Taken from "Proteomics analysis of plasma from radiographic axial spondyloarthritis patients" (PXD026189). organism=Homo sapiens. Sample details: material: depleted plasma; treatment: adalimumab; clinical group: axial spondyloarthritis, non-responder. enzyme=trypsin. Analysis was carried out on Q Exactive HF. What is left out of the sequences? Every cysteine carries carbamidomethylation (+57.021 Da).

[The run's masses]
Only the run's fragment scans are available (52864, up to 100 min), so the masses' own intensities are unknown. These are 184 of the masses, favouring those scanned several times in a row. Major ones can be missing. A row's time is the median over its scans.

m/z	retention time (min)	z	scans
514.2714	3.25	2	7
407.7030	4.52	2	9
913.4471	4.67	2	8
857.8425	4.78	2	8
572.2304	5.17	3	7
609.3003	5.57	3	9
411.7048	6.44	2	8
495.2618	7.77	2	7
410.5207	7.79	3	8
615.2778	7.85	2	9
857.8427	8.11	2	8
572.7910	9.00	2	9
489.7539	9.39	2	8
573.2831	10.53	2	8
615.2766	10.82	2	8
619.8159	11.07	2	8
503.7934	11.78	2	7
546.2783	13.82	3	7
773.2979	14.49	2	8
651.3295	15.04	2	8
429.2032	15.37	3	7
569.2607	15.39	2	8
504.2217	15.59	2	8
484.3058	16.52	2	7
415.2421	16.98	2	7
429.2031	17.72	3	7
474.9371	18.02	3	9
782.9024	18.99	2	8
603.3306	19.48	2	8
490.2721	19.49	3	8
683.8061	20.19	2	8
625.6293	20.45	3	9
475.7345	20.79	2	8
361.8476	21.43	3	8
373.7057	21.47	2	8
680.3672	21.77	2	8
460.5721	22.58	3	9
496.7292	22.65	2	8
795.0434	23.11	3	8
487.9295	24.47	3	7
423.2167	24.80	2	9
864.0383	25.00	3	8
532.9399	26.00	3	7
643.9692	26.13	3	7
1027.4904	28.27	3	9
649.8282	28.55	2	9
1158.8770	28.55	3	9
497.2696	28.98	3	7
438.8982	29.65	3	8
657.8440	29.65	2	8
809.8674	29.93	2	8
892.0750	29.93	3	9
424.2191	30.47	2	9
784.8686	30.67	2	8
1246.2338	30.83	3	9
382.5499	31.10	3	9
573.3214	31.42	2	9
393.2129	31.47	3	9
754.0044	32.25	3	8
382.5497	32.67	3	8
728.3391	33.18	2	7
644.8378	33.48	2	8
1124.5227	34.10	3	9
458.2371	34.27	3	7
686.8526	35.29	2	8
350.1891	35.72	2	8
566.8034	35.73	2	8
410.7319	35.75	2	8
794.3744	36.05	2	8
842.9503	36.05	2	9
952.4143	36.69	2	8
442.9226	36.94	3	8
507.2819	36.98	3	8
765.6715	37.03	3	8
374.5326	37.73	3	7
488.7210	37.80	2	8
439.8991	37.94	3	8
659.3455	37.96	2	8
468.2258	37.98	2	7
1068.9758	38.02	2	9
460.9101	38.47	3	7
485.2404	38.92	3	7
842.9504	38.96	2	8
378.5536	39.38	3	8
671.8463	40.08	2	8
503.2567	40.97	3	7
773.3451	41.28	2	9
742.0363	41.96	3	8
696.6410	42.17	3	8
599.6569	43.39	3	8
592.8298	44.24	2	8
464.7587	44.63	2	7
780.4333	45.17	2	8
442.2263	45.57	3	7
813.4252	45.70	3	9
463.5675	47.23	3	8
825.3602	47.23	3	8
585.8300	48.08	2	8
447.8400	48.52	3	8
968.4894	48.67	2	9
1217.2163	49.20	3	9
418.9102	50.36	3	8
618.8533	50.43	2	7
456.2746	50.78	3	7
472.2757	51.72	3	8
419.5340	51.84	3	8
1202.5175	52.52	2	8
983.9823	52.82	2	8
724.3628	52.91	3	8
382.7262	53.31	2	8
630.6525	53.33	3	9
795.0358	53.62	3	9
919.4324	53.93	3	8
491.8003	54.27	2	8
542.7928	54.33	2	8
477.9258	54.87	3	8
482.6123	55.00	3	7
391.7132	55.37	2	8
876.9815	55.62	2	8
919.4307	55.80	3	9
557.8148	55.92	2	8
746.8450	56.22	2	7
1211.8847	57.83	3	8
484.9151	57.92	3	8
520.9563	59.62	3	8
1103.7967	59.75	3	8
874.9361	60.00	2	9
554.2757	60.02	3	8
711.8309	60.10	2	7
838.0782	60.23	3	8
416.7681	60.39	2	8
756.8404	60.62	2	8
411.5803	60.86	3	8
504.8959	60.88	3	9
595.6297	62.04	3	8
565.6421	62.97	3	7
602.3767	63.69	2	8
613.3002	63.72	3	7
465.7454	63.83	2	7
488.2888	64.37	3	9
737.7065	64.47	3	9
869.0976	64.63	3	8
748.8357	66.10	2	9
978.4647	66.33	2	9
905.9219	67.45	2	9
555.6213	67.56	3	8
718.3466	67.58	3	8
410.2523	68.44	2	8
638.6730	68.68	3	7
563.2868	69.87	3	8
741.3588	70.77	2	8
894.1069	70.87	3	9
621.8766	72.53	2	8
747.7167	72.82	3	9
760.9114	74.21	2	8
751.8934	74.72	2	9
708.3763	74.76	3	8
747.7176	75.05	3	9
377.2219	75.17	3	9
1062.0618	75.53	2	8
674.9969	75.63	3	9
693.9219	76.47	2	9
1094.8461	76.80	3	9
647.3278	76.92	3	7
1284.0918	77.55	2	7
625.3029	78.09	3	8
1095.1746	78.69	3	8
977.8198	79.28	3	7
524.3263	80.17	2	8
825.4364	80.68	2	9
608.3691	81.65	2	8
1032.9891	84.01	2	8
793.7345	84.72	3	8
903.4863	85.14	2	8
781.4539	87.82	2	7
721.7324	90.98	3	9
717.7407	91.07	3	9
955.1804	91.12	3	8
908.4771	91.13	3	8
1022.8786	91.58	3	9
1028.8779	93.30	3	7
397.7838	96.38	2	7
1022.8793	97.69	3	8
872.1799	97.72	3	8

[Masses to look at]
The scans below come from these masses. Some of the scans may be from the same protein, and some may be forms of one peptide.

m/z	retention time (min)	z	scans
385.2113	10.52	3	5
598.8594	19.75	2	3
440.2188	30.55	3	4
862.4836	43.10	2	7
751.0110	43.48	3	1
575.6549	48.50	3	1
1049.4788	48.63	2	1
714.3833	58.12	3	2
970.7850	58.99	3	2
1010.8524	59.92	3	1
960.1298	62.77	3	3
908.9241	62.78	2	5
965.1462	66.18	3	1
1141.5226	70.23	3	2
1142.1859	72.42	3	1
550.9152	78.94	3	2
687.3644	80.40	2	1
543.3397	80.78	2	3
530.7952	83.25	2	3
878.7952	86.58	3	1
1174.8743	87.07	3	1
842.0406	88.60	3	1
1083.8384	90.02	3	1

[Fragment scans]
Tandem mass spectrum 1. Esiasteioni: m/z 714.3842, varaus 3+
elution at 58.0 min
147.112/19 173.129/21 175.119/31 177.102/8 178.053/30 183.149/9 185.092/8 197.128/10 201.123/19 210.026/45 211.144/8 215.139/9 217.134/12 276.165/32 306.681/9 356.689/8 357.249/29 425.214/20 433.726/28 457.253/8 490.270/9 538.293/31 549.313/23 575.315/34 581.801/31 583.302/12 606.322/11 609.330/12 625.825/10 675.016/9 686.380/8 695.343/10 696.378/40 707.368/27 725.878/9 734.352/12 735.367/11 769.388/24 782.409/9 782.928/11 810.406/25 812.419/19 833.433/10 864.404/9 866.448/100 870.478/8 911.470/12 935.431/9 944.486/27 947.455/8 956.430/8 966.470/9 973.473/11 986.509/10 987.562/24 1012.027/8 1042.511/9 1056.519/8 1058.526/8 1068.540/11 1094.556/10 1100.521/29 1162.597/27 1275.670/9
Call: GFQHLLHTLN(+0.98)LPGHGLETR
ID confidence: almost certain
Annotation: 175.119 y1, 177.102 a2, 183.149 int LP-CO, 197.128 int TL-H2O, 211.144 int LP, 215.139 int TL, 276.165 y2, 356.689 y6^2, 425.214 y8-NH3^2, 433.726 y8^2, 490.270 y9^2, 575.315 y5, 581.801 b10^2, 583.302 b5, 695.343 y6-NH3, 696.378 b6, 769.388 y7, 812.419 b15^2, 833.433 b7, 866.448 y8, 1094.556 y10, 1162.597 b10, 1275.670 b11

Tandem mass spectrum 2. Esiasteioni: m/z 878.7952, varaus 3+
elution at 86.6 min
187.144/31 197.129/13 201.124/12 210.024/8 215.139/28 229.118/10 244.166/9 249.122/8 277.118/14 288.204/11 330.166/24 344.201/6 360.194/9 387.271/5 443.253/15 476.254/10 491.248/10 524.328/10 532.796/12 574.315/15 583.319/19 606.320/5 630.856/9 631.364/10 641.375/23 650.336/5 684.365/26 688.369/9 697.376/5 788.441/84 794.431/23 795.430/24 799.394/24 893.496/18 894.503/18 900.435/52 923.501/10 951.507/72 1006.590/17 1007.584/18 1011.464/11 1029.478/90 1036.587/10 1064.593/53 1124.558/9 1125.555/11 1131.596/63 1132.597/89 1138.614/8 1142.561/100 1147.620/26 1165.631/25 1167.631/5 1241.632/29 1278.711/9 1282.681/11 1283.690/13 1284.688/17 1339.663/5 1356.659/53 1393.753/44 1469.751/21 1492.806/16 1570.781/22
Call: RGGLGSLFYLTLDVLETDCHVLR
ID confidence: almost certain
Annotation: 187.144 int LT-CO, 197.129 int LT-H2O, 201.124 int SL, 215.139 int LT, 229.118 int LD, 288.204 y2, 330.166 int TLD, 387.271 y3, 443.253 int LTLD, 476.254 b9^2, 524.328 y4, 532.796 b10^2, 574.315 b11-H2O^2, 583.319 b11^2, 630.856 b12-H2O^2, 631.364 b12-H2O^2 13C, 641.375 b7, 684.365 y5, 688.369 b13-H2O^2, 697.376 b13^2, 788.441 b8, 799.394 y6, 900.435 y7, 951.507 b9, 1011.464 y8-H2O, 1029.478 y8, 1064.593 b10, 1124.558 b20^2, 1125.555 y9-NH3, 1142.561 y9, 1147.620 b11-H2O, 1165.631 b11, 1241.632 y10, 1278.711 b12, 1356.659 y11, 1393.753 b13, 1469.751 y12, 1492.806 b14, 1570.781 y13

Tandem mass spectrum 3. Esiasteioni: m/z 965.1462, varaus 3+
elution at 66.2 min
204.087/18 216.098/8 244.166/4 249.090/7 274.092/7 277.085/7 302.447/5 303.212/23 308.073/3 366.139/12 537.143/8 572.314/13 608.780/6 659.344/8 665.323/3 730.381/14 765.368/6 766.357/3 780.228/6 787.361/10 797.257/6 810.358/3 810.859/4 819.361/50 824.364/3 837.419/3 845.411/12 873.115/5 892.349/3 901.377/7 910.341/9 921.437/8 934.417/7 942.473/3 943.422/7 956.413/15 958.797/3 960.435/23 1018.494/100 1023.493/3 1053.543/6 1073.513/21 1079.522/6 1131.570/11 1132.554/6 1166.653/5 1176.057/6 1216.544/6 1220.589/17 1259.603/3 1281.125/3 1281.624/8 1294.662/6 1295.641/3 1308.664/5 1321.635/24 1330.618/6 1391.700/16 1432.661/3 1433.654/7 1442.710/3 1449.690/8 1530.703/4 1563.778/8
Call: unknown

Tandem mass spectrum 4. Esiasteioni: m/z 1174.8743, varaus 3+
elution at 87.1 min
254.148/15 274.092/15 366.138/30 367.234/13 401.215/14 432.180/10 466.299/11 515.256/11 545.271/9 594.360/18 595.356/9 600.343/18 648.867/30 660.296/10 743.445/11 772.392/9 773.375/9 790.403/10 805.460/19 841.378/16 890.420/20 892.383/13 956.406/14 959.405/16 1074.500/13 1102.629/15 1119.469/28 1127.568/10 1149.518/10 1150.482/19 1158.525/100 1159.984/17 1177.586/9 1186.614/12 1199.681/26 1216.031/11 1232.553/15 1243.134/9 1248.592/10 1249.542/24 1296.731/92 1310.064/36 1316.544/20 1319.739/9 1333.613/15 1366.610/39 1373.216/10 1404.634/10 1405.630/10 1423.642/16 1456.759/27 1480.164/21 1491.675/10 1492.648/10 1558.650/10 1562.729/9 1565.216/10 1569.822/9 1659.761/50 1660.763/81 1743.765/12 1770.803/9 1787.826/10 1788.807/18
Call: TAGYGINILGMDPLSTPFDN(+0.98)EFYNGLCNRDR with an M+1 precursor
ID confidence: highly likely
Annotation: 432.180 b5-H2O, 545.271 b6-H2O, 660.296 b7-NH3, 772.392 b8-H2O, 773.375 b8-NH3, 790.403 b8, 890.420 y7, 959.405 y15^2, 1149.518 y9-H2O, 1150.482 y9-NH3, 1158.525 y19^2, 1216.031 y20^2, 1310.064 y22^2, 1366.610 y23^2, 1480.164 y25^2, 1558.650 y12, 1565.216 y27^2

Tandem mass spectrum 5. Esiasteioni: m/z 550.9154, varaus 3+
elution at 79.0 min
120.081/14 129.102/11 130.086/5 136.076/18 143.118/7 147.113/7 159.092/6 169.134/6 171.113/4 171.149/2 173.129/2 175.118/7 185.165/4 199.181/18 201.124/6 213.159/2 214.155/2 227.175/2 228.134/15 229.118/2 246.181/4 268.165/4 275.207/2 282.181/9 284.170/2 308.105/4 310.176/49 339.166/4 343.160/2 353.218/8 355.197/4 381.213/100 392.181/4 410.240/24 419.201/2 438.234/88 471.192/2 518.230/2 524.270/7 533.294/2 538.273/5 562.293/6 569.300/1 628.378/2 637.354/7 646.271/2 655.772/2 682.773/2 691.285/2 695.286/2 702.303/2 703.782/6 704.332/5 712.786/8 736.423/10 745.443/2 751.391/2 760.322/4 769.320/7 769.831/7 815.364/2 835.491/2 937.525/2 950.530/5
Call: no confident match

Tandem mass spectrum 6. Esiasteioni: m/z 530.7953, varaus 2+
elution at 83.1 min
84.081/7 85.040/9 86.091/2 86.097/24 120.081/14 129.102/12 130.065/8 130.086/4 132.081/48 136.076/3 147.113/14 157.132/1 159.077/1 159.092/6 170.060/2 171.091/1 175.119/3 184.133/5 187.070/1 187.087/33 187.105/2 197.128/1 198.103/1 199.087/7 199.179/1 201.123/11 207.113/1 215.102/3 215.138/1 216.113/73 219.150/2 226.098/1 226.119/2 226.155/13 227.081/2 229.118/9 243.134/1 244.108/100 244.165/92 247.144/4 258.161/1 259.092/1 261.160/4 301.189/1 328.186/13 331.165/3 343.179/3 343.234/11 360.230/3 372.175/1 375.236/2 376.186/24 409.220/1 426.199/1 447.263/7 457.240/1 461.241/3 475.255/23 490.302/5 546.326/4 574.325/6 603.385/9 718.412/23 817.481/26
Call: GWVDLFVPK
ID confidence: almost certain
Annotation: 84.081 Imm-K-NH3, 86.097 Imm-L/I, 120.081 Imm-F, 129.102 y1-H2O, 130.086 y1-NH3, 147.113 y1, 159.092 Imm-W, 197.128 int VP, 201.123 int DL-CO, 215.102 int VD, 216.113 a2, 219.150 int FV-CO, 226.098 b2-H2O, 226.155 y2-H2O, 229.118 int DL, 244.108 b2, 244.165 y2, 247.144 int FV, 261.160 int LF, 328.186 int VDL, 343.179 b3, 343.234 y3, 360.230 int LFV, 376.186 int DLF, 475.255 int VDLF, 490.302 y4, 603.385 y5, 718.412 y6, 817.481 y7

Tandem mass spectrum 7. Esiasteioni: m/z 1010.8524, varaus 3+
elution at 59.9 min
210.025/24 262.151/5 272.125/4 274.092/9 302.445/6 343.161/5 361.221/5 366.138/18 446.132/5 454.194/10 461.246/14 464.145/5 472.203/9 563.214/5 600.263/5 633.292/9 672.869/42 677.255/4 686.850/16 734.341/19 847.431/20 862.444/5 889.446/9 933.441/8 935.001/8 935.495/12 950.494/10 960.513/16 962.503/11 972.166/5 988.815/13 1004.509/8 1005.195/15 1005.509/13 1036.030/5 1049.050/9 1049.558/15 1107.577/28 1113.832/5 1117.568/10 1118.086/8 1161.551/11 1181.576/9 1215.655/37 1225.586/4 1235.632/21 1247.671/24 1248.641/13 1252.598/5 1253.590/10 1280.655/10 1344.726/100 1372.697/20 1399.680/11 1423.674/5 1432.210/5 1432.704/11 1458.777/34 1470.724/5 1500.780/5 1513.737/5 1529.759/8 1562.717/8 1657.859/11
Call: N(+0.98)GVAQEPVHLDSPAIKHQFLLTGDTQGR with an M+1 precursor
ID confidence: highly likely
Annotation: 272.125 b3, 343.161 b4, 454.194 b5-NH3, 461.246 y4, 600.263 b6, 633.292 y6, 686.850 y12^2, 734.341 y7, 847.431 y8, 889.446 b17-NH3^2, 933.441 b9, 935.001 y17^2, 935.495 y17^2 13C, 960.513 y9, 1004.509 p-H2O^3, 1049.050 y19^2, 1049.558 y19^2 13C, 1107.577 y10, 1161.551 b11, 1215.655 y22^2, 1235.632 y11, 1372.697 y12, 1500.780 y13, 1529.759 b15, 1657.859 b16

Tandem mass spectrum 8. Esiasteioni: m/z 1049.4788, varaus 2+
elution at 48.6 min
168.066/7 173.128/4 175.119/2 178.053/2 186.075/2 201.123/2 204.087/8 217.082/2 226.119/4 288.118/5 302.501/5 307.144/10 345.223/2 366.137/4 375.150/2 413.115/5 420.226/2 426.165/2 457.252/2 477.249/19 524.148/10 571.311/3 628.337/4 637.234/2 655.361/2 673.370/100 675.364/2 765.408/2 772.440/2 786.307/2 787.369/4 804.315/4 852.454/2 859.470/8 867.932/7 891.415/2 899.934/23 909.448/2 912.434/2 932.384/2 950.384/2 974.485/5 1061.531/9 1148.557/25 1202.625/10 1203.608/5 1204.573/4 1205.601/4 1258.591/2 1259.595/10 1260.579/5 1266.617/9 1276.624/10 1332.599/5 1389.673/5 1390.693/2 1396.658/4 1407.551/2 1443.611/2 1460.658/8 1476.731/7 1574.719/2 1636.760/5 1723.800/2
Call: SQ(+0.98)ASSCSLQSSDSVPVGLCK
ID confidence: almost certain
Annotation: 173.128 int SL-CO, 201.123 int SL, 217.082 b2, 288.118 b3, 307.144 y2, 375.150 b4, 420.226 y3, 477.249 y4, 673.370 y6, 772.440 y7, 804.315 b8-H2O, 859.470 y8, 932.384 b9-H2O, 950.384 b9, 974.485 y9, 1061.531 y10, 1148.557 y11, 1258.591 y12-H2O, 1259.595 y12-NH3, 1276.624 y12, 1407.551 b14-H2O, 1476.731 y14, 1636.760 y15, 1723.800 y16

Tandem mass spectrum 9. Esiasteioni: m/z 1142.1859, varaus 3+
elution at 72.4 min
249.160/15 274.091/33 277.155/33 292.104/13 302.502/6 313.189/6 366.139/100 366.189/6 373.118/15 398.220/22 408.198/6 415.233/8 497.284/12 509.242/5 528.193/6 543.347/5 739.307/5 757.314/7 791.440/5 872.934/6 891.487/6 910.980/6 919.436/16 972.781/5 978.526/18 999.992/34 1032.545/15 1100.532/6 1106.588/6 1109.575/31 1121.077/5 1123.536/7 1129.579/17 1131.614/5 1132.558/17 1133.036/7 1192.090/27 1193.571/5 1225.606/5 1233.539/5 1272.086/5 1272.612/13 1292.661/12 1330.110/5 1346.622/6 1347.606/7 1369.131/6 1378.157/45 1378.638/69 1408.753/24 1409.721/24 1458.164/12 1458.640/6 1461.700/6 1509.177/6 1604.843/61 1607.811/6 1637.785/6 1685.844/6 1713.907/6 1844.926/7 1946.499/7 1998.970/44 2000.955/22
Call: IYMTCPDCPSSIPTDSSN(+0.98)HQVLEAATESLAK with an M+1 precursor
ID confidence: more likely than not
Lower-ranked matches: IYMTCPDCPSSIPTDSSNHQ(+0.98)VLEAATESLAK with an M+1 precursor (less likely)
Annotation for the leading candidate: 249.160 a2, 277.155 b2, 373.118 int CPD, 408.198 b3, 509.242 b4, 999.992 y19^2, 1032.545 y10, 1131.614 y11, 1192.090 y23^2, 1272.086 y24^2, 1369.131 y26-H2O^2, 1378.157 y26^2, 1458.164 y27^2, 1685.844 y16, 1998.970 y19

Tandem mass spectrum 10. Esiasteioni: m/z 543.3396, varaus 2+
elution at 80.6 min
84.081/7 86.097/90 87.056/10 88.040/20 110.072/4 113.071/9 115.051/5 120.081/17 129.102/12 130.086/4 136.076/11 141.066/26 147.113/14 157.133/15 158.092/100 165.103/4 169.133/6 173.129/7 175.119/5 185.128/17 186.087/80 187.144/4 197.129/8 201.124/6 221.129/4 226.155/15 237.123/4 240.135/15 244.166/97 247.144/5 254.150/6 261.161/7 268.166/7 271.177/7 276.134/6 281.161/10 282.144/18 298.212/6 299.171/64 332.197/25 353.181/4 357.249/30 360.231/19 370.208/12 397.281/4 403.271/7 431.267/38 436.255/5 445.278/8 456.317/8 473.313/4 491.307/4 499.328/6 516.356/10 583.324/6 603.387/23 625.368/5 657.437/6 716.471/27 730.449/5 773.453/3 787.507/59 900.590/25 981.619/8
Call: NALALFVLPK
ID confidence: almost certain
Annotation: 84.081 Imm-K-NH3, 86.097 Imm-L/I, 87.056 a1, 120.081 Imm-F, 129.102 y1-H2O, 130.086 y1-NH3, 147.113 y1, 157.133 int AL-CO, 158.092 a2, 185.128 int AL, 186.087 b2, 226.155 y2-H2O, 244.166 y2, 247.144 int FV, 261.161 int LF, 271.177 a3, 281.161 b3-H2O, 282.144 b3-NH3, 298.212 int LAL, 299.171 b3, 332.197 int ALF, 353.181 b4-NH3, 357.249 y3, 360.231 int LFV, 370.208 b4, 431.267 int ALFV, 445.278 int LALF, 456.317 y4, 473.313 int LFVL, 603.387 y5, 716.471 y6, 787.507 y7, 900.590 y8

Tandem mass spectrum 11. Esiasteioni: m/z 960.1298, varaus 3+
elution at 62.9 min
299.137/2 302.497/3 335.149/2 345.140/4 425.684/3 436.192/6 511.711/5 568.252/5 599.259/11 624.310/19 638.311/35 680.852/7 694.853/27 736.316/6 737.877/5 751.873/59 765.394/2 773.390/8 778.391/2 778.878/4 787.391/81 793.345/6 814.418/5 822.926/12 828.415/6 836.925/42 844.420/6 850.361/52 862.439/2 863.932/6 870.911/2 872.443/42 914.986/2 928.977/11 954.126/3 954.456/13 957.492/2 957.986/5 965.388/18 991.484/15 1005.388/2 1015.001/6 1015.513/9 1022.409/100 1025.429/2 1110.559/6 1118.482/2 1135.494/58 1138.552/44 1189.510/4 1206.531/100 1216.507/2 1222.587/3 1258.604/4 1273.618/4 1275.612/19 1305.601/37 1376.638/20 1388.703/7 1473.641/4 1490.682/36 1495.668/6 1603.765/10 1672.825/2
Call: SSTSPDRIFFHLNAVALGDGGHYTCR
ID confidence: almost certain
Annotation: 335.149 y2, 345.140 b4-H2O, 425.684 y7^2, 511.711 y9^2, 568.252 y10^2, 599.259 y4, 638.311 b11^2, 694.853 b12^2, 736.316 y5, 751.873 b13^2, 778.391 b14-H2O^2, 778.878 b14-NH3^2, 787.391 b14^2, 793.345 y6, 828.415 b15-NH3^2, 836.925 b15^2, 844.420 b8, 850.361 y7, 863.932 b16-NH3^2, 870.911 y16^2, 872.443 b16^2, 928.977 b17^2, 954.126 p-H2O^3, 954.456 p-NH3^3, 957.492 b18^2, 957.986 b18^2 13C, 965.388 y8, 991.484 b9, 1005.388 y9-NH3, 1015.001 b19^2, 1022.409 y9, 1110.559 a10, 1135.494 y10, 1138.552 b10, 1189.510 y11-NH3, 1206.531 y11, 1258.604 y22^2, 1275.612 b11, 1305.601 y12, 1376.638 y13, 1388.703 b12, 1473.641 y14-NH3, 1490.682 y14, 1603.765 y15

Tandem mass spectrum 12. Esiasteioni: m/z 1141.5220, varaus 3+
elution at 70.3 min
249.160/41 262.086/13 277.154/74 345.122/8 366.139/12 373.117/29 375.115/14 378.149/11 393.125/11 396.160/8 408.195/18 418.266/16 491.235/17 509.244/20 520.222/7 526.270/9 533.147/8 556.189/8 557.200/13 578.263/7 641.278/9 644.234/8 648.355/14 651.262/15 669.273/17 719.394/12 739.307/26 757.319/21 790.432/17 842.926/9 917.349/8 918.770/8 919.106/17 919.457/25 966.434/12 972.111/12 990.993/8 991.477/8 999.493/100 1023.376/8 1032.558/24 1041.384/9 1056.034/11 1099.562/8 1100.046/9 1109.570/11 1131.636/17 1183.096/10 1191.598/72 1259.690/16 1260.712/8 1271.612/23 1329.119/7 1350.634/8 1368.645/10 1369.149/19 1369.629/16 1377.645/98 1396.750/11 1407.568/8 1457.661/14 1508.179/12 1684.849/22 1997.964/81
Call: IYMTCPDCPSSIPTDSSNHQVLEAATESLAK
ID confidence: almost certain
Annotation: 249.160 a2, 262.086 int TC, 277.154 b2, 345.122 int CPS, 373.117 int CPD, 375.115 int MTC-H2O, 378.149 int YMT-H2O, 393.125 int MTC, 396.160 int YMT, 408.195 b3, 418.266 y4, 491.235 b4-H2O, 509.244 b4, 533.147 int CPDC, 556.189 int YMTC, 557.200 int PDCPS, 641.278 a5, 644.234 int PDCPSS, 648.355 y6, 651.262 b5-H2O, 669.273 b5, 719.394 y7, 790.432 y8, 842.926 y16^2, 999.493 y19^2, 1023.376 b8-H2O, 1032.558 y10, 1041.384 b8, 1056.034 y20^2, 1099.562 y21^2, 1131.636 y11, 1191.598 y23^2, 1259.690 y12, 1271.612 y24^2, 1329.119 y25^2, 1368.645 y26-H2O^2, 1369.149 y26-NH3^2, 1377.645 y26^2, 1396.750 y13, 1407.568 b12-H2O, 1457.661 y27^2, 1508.179 y28^2, 1684.849 y16, 1997.964 y19

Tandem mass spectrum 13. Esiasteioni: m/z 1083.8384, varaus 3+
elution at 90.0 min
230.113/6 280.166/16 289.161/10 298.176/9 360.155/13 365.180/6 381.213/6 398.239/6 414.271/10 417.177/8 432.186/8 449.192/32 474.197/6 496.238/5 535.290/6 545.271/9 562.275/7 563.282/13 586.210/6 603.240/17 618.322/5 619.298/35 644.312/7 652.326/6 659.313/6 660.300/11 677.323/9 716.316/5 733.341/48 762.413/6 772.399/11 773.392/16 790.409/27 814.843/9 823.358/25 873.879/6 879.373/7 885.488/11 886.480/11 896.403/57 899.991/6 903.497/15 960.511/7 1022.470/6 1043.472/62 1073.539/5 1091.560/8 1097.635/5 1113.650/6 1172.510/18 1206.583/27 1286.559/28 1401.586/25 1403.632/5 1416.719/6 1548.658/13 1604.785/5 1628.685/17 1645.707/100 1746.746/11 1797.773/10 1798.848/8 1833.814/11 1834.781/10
Call: TAGYGINILGMDPLSTPFDNEFYNGLCNR
ID confidence: almost certain
Annotation: 230.113 b3, 280.166 int PLS-H2O, 289.161 y2, 298.176 int PLS, 360.155 int PFD, 398.239 int GINI, 417.177 int LGMD, 432.186 b5-H2O, 449.192 y3, 474.197 int PFDN, 535.290 a6, 545.271 b6-H2O, 562.275 y4, 563.282 b6, 603.240 int PFDNE, 619.298 y5, 659.313 b7-H2O, 660.300 b7-NH3, 677.323 b7, 716.316 y6-NH3, 733.341 y6, 762.413 a8, 772.399 b8-H2O, 790.409 b8, 814.843 y13-NH3^2, 823.358 y13^2, 873.879 y14^2, 879.373 y7-NH3, 885.488 b9-H2O, 896.403 y7, 903.497 b9, 960.511 b10, 1022.470 y17^2, 1043.472 y8, 1073.539 b11-H2O, 1091.560 b11, 1172.510 y9, 1206.583 b12, 1286.559 y10, 1401.586 y11, 1416.719 b14, 1548.658 y12, 1604.785 b16, 1628.685 y13-NH3, 1645.707 y13, 1746.746 y14

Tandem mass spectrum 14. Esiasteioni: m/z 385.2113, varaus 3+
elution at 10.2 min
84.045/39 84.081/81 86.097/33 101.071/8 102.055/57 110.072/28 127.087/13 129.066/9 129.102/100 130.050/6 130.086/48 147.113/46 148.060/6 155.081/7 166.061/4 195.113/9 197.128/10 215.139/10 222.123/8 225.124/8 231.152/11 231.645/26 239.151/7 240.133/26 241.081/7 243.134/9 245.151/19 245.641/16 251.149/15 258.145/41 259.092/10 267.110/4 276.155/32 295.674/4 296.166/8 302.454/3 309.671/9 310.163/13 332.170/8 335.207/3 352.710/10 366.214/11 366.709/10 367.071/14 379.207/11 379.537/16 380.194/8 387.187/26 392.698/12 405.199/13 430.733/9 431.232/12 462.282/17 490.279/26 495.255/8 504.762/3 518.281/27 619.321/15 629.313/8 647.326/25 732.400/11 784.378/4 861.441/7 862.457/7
Call: QKLHELQ(+0.98)EK
ID confidence: almost certain
Annotation: 84.045 Imm-E-H2O, 84.081 Imm-K-NH3, 86.097 Imm-L/I, 101.071 a1, 102.055 Imm-E, 110.072 Imm-H, 129.102 y1-H2O, 130.086 y1-NH3, 147.113 y1, 215.139 int EL-CO, 225.124 int EL-H2O, 239.151 b2-H2O, 240.133 b2-NH3, 241.081 int Q(+0.98)E-H2O, 243.134 int EL, 245.151 b4-H2O^2, 245.641 b4-NH3^2, 251.149 int LH, 258.145 y2-H2O, 259.092 int Q(+0.98)E, 267.110 int HE, 276.155 y2, 309.671 b5-H2O^2, 310.163 b5-NH3^2, 366.214 b6-H2O^2, 366.709 b6-NH3^2, 379.207 p-H2O^3, 379.537 p-NH3^3, 380.194 int LHE, 387.187 y3-H2O, 392.698 y6^2, 405.199 y3, 430.733 b7-H2O^2, 431.232 b7-NH3^2, 490.279 b4-NH3, 495.255 b8-H2O^2, 518.281 y4, 619.321 b5-NH3, 629.313 y5-H2O, 647.326 y5, 732.400 b6-NH3, 784.378 y6, 861.441 b7-NH3

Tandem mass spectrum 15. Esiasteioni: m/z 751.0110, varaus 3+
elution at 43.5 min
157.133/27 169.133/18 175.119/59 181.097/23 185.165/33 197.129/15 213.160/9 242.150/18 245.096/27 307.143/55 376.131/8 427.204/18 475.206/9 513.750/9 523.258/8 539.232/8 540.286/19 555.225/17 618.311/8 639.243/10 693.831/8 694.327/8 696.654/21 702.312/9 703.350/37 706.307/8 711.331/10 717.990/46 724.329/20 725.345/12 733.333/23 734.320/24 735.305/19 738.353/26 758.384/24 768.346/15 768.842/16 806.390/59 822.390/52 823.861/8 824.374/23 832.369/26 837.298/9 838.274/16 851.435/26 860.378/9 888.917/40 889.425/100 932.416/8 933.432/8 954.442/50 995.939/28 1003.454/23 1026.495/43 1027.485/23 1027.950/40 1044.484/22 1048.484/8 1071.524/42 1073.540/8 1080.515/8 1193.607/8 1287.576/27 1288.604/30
Call: VPM(+15.99)MLQDQEHHWYLHDR
ID confidence: highly likely
Lower-ranked matches: VPMM(+15.99)LQDQEHHWYLHDR (less likely)
Annotation for the leading candidate: 169.133 a2, 175.119 y1, 197.129 b2, 427.204 y3, 475.206 b4, 513.750 y7^2, 523.258 y4-NH3, 540.286 y4, 702.312 y10-NH3^2, 703.350 y5, 717.990 y16^3, 768.346 y11^2, 768.842 y11^2 13C, 823.861 y12-NH3^2, 832.369 y12^2, 888.917 y13^2, 889.425 y6, 954.442 y14^2, 1026.495 y7, 1027.950 y15^2

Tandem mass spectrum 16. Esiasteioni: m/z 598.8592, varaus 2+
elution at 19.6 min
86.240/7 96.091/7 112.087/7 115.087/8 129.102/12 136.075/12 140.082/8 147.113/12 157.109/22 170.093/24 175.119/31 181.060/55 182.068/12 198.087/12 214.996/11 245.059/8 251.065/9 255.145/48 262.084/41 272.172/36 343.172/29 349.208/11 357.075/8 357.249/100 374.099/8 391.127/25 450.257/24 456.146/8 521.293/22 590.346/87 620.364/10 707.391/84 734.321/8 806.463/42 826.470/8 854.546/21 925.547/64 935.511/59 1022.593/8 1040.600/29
Call: RGEKELLVPR
ID confidence: almost certain
Annotation: 112.087 Imm-R-NH3, 157.109 y1-H2O, 175.119 y1, 255.145 y2-NH3, 272.172 y2, 343.172 b3, 590.346 p-NH3^2, 826.470 b7, 854.546 y7, 925.547 b8, 1022.593 b9, 1040.600 y9

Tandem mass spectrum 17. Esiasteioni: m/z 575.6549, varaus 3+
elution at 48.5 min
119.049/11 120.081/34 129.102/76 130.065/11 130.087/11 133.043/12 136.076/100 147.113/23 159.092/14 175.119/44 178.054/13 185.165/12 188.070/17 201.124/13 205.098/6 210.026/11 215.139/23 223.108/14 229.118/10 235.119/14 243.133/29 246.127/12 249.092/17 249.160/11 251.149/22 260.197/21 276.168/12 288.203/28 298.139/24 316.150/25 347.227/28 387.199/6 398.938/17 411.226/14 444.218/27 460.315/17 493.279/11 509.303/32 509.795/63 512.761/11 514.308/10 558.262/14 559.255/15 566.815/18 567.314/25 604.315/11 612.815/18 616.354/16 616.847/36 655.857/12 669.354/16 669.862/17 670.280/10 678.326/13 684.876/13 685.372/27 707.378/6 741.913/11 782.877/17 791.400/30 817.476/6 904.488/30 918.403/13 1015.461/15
Call: LELHVDGPPPRPQ(+0.98)LR
ID confidence: highly likely
Annotation: 175.119 y1, 215.139 a2, 243.133 b2, 288.203 y2, 493.279 b4, 509.795 y9^2, 514.308 y4, 567.314 y10^2, 616.847 y11^2, 685.372 y12^2, 707.378 b6, 741.913 y13^2

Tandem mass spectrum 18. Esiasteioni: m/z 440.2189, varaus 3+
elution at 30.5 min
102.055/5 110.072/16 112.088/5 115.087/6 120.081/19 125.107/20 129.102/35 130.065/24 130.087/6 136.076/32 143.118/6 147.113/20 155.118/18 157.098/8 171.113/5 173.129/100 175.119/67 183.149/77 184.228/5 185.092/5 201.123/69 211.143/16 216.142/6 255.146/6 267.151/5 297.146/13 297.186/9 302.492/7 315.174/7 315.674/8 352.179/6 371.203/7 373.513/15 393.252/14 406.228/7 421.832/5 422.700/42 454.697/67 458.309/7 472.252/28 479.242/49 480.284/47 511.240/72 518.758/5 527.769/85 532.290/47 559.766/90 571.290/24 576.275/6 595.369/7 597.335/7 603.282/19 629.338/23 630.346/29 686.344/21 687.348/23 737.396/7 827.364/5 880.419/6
Call: LSPLGEEM(+15.99)RDR
ID confidence: almost certain
Annotation: 102.055 Imm-E, 112.088 Imm-R-NH3, 173.129 a2, 175.119 y1, 201.123 b2, 297.146 y4^2, 373.513 y9^3, 393.252 b4-H2O, 422.700 y7-CH4SO^2, 454.697 y7^2, 479.242 y8-CH4SO^2, 511.240 y8^2, 527.769 y9-CH4SO^2, 559.766 y9^2, 603.282 y10^2
Apparently also in the isolation window: RVDTVDPPYPR [z=3] - 371.203 b3, 472.252 b4, 532.290 y4, 629.338 y5, 686.344 b6

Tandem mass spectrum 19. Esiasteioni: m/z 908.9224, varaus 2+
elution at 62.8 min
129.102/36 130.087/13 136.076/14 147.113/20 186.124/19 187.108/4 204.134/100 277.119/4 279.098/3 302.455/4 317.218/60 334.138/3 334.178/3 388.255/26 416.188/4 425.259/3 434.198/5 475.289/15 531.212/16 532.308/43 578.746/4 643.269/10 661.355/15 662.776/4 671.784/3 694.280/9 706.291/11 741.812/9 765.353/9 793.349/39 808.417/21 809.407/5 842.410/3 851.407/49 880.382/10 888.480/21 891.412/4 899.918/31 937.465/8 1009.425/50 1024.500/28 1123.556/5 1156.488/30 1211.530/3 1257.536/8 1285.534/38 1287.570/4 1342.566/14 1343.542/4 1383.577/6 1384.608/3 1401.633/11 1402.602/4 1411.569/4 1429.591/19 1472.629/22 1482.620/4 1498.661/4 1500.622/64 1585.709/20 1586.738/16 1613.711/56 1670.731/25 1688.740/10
Call: DSGRDYVSQ(+0.98)FEGSALGK
ID confidence: almost certain
Annotation: 129.102 y1-H2O, 130.087 y1-NH3, 136.076 Imm-Y, 147.113 y1, 186.124 y2-H2O, 187.108 y2-NH3, 204.134 y2, 277.119 int Q(+0.98)F, 279.098 int DY, 317.218 y3, 334.138 int FEG, 388.255 y4, 416.188 b4, 475.289 y5, 531.212 b5, 532.308 y6, 578.746 b10^2, 643.269 b11^2, 661.355 y7, 662.776 b12-H2O^2, 671.784 b12^2, 694.280 b6, 706.291 b13-H2O^2, 741.812 b14-H2O^2, 765.353 a7, 793.349 b7, 808.417 y8, 842.410 y16-H2O^2, 851.407 y16^2, 880.382 b8, 899.918 p-H2O^2, 937.465 y9, 1009.425 b9, 1024.500 y10, 1123.556 y11, 1156.488 b10, 1257.536 a11, 1285.534 b11, 1342.566 b12, 1411.569 b13-H2O, 1429.591 b13, 1472.629 a14, 1482.620 b14-H2O, 1500.622 b14, 1585.709 a15, 1613.711 b15, 1670.731 b16

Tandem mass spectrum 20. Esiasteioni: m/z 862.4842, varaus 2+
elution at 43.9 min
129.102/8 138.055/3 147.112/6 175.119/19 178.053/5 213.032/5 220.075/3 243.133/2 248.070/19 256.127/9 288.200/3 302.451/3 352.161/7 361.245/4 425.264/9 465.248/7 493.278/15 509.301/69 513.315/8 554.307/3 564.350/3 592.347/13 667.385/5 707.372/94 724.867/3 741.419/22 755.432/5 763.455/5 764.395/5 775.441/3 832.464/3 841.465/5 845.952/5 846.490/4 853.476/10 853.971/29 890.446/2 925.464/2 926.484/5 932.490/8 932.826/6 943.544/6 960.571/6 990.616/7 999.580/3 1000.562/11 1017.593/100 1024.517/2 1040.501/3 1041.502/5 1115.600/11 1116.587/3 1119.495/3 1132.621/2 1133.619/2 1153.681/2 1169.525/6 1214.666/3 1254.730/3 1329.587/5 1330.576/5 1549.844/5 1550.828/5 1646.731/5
Relative to scan 17, the neutral mass is about 0.99 Da lighter. Recurring here: scan 17's b2, b4, b6, y1 and y2. Shifted by that mass, divided by the ion's charge: scan 17's y4 to 513.315, y9^2 to 509.301, y13^2 to 741.419.
Call: LELHVDGPPPRPQLR
ID confidence: almost certain
Annotation: 175.119 y1, 243.133 b2, 288.200 y2, 352.161 int HVD, 465.248 int LHVD, 493.278 b4, 509.301 y9^2, 513.315 y4, 564.350 a5, 592.347 b5, 707.372 b6, 741.419 y13^2, 764.395 b7, 846.490 y7-NH3, 853.476 p-H2O^2, 853.971 p-NH3^2, 943.544 y8-NH3, 960.571 y8, 1000.562 y9-NH3, 1017.593 y9, 1115.600 y10-NH3, 1132.621 y10, 1133.619 y10 13C, 1214.666 y11-NH3, 1549.844 b14

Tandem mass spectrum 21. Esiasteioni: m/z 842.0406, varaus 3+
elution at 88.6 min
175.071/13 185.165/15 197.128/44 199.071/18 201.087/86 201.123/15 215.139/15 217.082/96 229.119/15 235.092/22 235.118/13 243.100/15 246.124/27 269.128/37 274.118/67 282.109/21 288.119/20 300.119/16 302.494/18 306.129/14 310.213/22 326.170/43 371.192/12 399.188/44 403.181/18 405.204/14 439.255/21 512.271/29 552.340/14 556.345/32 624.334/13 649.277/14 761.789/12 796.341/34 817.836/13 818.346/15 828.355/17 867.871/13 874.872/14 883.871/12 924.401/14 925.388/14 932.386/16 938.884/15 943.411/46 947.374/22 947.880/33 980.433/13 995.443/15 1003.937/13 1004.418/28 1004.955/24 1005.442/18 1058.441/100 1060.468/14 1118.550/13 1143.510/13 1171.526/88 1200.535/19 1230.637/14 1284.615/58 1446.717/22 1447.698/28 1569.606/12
Call: SWVPHTFESELSDPVELLVAES + an iron(III) ion in place of three protons (+52.911 Da) (site open)
ID confidence: about even
Annotation: 217.082 y2-H2O, 235.092 y2, 246.124 a2, 274.118 b2, 282.109 int SDP-H2O, 288.119 y3-H2O, 300.119 int SDP, 306.129 y3, 399.188 int SDPV, 405.204 y4, 947.374 b16^2, 947.880 b16^2 13C, 1003.937 b17^2, 1060.468 b18^2, 1200.535 b10

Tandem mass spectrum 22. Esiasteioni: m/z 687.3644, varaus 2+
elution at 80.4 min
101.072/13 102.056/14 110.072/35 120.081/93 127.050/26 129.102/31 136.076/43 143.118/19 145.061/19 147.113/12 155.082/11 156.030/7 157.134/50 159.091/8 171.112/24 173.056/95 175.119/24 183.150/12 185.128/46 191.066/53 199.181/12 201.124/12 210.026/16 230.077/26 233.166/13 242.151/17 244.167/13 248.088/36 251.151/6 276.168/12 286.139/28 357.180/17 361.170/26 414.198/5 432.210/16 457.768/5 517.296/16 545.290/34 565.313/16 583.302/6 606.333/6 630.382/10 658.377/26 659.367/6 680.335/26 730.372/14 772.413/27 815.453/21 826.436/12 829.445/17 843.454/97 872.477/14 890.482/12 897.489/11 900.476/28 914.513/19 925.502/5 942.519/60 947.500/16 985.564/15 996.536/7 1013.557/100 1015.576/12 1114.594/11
Call: IFFHLNAVALGDG
ID confidence: almost certain
Annotation: 110.072 Imm-H, 120.081 Imm-F, 143.118 int AV-CO, 157.134 int AL-CO, 171.112 int AV, 173.056 y2-H2O, 185.128 int AL, 191.066 y2, 230.077 y3-H2O, 233.166 a2, 242.151 int AVA, 248.088 y3, 251.151 int HL, 286.139 int LGD, 357.180 int ALGD, 361.170 y4, 414.198 y5-H2O, 432.210 y5, 517.296 a4, 545.290 b4, 630.382 a5, 658.377 b5, 772.413 b6, 815.453 a7, 826.436 b7-NH3, 829.445 y9, 843.454 b7, 925.502 b8-NH3, 942.519 b8, 985.564 a9, 996.536 b9-NH3, 1013.557 b9

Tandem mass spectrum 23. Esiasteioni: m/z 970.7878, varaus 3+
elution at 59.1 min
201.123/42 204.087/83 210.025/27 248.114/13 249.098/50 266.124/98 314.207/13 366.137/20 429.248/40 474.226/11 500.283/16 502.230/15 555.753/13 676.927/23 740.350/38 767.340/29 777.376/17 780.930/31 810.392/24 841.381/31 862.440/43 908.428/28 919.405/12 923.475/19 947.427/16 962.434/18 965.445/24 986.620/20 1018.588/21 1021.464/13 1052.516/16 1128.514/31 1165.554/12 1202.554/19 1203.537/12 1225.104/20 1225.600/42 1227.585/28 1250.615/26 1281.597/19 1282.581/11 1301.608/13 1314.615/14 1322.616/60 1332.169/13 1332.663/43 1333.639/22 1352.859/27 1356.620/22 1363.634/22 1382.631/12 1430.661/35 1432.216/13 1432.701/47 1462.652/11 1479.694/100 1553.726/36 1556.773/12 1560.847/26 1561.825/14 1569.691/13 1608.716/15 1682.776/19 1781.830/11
Call: no confident match

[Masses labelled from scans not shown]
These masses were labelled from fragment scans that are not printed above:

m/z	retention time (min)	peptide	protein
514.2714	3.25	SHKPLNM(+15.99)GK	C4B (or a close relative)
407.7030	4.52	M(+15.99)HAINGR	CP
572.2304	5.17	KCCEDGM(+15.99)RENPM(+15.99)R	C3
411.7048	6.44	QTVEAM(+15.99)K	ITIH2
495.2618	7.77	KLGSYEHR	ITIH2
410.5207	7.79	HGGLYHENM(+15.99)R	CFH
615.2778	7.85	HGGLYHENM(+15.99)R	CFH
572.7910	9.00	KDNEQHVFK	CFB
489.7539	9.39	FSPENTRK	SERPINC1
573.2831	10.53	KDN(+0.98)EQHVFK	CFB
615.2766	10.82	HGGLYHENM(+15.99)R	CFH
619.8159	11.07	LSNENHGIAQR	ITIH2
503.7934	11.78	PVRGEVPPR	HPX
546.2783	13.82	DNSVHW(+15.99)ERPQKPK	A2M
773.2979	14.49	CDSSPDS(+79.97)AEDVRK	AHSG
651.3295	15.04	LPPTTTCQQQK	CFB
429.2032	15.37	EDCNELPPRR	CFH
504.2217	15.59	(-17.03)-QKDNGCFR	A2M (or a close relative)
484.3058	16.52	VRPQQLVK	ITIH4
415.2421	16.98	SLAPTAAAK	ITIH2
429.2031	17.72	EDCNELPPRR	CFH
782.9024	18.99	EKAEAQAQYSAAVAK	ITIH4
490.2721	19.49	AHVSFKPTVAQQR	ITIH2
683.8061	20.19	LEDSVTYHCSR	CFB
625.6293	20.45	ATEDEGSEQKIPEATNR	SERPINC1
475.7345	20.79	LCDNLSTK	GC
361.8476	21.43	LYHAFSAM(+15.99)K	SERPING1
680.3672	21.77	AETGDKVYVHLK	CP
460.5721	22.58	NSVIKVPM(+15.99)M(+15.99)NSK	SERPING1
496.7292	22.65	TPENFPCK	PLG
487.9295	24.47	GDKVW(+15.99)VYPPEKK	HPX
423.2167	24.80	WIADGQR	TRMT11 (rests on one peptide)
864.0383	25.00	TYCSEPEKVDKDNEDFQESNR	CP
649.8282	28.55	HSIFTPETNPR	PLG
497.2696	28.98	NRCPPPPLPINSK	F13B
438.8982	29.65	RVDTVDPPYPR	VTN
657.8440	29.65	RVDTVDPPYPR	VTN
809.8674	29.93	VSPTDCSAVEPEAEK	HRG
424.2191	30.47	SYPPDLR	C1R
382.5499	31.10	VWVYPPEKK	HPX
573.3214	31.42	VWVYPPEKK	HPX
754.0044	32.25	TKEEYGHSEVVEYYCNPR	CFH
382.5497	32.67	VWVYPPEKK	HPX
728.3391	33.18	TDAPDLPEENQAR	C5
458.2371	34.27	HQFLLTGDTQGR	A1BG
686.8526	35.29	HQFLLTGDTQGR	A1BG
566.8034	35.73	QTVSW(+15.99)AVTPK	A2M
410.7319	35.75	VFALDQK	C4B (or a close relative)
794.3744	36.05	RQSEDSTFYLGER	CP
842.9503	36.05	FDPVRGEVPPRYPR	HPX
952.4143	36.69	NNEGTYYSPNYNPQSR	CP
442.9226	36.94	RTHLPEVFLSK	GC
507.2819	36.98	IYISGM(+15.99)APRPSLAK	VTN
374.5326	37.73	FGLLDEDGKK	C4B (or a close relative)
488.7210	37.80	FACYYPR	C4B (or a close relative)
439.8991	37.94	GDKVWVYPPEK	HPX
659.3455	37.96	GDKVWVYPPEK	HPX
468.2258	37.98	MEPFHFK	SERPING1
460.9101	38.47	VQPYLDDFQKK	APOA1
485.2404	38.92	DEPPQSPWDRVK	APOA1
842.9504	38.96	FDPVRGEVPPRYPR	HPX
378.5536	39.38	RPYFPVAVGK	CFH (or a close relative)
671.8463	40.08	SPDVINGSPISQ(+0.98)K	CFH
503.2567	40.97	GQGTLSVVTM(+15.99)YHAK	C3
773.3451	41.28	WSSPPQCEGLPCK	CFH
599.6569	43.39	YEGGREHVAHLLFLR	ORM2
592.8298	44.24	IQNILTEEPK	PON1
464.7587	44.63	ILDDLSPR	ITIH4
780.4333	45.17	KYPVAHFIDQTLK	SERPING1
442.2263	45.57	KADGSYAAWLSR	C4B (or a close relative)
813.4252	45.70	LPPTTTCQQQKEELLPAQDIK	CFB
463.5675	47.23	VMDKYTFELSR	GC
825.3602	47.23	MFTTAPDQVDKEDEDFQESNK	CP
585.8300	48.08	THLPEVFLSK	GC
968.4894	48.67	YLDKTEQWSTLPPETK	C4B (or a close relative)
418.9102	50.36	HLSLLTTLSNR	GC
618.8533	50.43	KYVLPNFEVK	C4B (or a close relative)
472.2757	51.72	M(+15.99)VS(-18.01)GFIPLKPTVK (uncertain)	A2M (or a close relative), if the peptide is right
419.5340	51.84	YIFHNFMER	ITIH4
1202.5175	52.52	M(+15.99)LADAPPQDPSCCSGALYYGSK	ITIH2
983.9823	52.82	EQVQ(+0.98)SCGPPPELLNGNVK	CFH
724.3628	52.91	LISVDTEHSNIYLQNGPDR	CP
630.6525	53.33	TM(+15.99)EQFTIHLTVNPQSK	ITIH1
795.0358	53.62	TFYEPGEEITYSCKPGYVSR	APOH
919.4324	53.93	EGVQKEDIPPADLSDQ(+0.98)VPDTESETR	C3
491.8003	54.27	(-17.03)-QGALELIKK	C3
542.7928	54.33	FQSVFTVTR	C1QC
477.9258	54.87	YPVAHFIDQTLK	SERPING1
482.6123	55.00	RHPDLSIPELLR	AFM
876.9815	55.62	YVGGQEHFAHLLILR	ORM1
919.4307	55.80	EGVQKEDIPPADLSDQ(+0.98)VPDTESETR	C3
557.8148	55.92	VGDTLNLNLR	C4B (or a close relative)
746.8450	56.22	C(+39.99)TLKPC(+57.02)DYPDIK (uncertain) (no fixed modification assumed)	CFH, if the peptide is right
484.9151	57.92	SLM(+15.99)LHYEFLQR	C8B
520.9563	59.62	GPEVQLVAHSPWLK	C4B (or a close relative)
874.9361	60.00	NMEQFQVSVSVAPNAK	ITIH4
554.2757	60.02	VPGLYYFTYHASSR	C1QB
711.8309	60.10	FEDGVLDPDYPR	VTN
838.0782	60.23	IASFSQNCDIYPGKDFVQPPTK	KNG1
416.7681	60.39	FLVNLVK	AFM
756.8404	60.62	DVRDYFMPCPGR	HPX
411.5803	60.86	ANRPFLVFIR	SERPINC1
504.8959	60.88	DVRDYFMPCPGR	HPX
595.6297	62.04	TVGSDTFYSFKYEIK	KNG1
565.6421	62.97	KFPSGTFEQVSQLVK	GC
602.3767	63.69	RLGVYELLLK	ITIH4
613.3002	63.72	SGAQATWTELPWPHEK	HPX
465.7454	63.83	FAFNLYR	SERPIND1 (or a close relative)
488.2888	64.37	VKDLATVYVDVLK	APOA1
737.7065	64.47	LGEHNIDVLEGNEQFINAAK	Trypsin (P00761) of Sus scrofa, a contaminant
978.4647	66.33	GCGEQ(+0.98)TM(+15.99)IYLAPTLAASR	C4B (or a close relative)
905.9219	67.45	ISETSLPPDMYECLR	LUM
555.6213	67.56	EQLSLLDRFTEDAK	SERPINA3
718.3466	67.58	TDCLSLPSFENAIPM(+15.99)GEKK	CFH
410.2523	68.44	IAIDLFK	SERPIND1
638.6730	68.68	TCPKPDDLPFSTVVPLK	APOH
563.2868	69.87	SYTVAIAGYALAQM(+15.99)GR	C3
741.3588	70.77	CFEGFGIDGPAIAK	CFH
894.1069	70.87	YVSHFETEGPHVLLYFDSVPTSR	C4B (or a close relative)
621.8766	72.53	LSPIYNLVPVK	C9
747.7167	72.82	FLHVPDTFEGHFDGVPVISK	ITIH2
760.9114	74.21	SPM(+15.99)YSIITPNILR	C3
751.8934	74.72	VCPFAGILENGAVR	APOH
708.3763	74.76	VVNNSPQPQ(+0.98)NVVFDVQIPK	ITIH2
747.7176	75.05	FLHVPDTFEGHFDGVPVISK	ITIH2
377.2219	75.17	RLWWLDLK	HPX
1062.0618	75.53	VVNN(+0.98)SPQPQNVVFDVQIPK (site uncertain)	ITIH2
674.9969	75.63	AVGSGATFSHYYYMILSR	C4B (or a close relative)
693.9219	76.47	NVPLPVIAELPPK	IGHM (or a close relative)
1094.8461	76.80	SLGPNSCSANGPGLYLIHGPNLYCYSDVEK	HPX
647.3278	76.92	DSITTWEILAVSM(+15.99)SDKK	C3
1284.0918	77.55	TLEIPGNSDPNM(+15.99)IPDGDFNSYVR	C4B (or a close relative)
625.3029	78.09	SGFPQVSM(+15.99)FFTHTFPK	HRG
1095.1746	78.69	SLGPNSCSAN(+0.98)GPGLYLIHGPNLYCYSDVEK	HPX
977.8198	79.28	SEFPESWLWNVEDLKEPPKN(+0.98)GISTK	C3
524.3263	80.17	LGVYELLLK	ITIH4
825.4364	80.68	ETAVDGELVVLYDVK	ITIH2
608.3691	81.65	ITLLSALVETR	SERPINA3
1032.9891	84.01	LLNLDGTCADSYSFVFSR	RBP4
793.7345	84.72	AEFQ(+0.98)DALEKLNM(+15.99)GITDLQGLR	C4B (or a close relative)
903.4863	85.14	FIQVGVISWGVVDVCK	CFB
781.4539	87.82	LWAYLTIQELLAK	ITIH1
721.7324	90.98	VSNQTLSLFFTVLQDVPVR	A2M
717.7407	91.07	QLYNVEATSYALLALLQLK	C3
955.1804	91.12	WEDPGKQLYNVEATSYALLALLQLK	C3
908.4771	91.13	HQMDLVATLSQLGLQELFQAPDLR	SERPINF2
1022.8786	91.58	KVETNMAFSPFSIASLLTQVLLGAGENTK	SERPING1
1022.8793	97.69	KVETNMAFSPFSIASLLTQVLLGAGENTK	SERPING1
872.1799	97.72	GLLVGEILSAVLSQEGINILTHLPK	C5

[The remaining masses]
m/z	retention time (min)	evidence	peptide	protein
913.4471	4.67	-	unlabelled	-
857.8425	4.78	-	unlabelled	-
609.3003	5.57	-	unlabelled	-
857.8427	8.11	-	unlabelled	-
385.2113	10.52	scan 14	QKLHELQ(+0.98)EK	APOA1
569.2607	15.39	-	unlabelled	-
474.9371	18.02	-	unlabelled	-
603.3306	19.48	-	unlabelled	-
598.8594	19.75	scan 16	RGEKELLVPR	A1BG
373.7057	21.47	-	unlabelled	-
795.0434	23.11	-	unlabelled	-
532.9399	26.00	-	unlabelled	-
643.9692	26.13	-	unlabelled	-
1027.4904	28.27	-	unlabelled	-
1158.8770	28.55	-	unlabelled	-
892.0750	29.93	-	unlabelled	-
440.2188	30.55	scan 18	LSPLGEEM(+15.99)RDR	APOA1
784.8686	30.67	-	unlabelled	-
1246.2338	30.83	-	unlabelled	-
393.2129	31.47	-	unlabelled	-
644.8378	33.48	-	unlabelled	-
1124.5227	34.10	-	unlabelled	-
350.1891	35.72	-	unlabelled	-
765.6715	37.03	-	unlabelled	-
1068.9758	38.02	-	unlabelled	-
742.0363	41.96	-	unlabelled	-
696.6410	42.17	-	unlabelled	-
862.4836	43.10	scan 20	LELHVDGPPPRPQLR	A1BG
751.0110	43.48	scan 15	VPM(+15.99)MLQDQEHHWYLHDR (site uncertain)	SERPINA4
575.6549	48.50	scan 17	LELHVDGPPPRPQ(+0.98)LR	A1BG
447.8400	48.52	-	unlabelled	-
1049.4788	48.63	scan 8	SQ(+0.98)ASSCSLQSSDSVPVGLCK	FETUB
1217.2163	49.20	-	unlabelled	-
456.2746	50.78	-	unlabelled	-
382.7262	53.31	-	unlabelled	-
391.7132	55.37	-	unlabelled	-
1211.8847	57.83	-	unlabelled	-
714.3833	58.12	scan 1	GFQHLLHTLN(+0.98)LPGHGLETR	SERPINA4
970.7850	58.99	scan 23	unlabelled	-
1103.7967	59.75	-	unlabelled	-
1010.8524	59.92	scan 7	N(+0.98)GVAQEPVHLDSPAIKHQFLLTGDTQGR with an M+1 precursor	A1BG
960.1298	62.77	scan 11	SSTSPDRIFFHLNAVALGDGGHYTCR	A1BG
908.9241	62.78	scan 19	DSGRDYVSQ(+0.98)FEGSALGK	APOA1
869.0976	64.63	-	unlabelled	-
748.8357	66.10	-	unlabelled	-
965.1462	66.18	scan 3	unlabelled	-
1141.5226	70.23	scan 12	IYMTCPDCPSSIPTDSSNHQVLEAATESLAK	FETUB
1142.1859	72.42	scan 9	IYMTCPDCPSSIPTDSSN(+0.98)HQVLEAATESLAK with an M+1 precursor (uncertain)	FETUB
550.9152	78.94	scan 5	unlabelled	-
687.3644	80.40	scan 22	IFFHLNAVALGDG	A1BG
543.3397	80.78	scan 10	NALALFVLPK	SERPINA7
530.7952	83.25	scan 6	GWVDLFVPK	SERPINA7
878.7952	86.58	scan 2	RGGLGSLFYLTLDVLETDCHVLR	FETUB
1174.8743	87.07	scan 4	TAGYGINILGMDPLSTPFDN(+0.98)EFYNGLCNRDR with an M+1 precursor	C9
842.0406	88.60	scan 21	SWVPHTFESELSDPVELLVAES with an iron(III) ion in place of three protons (+52.911 Da) (unlocalised) (only a guess)	A1BG, if the peptide is right
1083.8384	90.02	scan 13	TAGYGINILGMDPLSTPFDNEFYNGLCNR	C9
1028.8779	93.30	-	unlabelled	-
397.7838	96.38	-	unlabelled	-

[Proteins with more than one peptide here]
- Scans 1 and 15: 2 peptides of Kallistatin (SERPINA4, P29622). These scans cover residues 120-138 and 243-259 of its 427 residues.
- Scans 2, 8, 9 and 12: 3 peptides of Fetuin-B (FETUB, Q9UGM5). These scans cover residues 75-97, 147-177 and 219-238 of its 382 residues.
- Scans 4 and 13: 2 peptides of Complement component C9 (C9, P02748). These scans cover residues 155-185 of its 559 residues.
- Scans 6 and 10: 2 peptides of Thyroxine-binding globulin (SERPINA7, P05543). These scans cover residues 264-273 and 299-307 of its 415 residues.
- Scans 7, 11, 16, 17, 20 and 22: 5 peptides of Alpha-1B-glycoprotein (A1BG, P04217). These scans cover residues 63-90, 245-280 and 392-406 of its 495 residues. Scan 21 may belong here too.
- Scans 14, 18 and 19: 3 peptides of Apolipoprotein A-I (APOA1, P02647). These scans cover residues 48-64 and 156-175 of its 267 residues.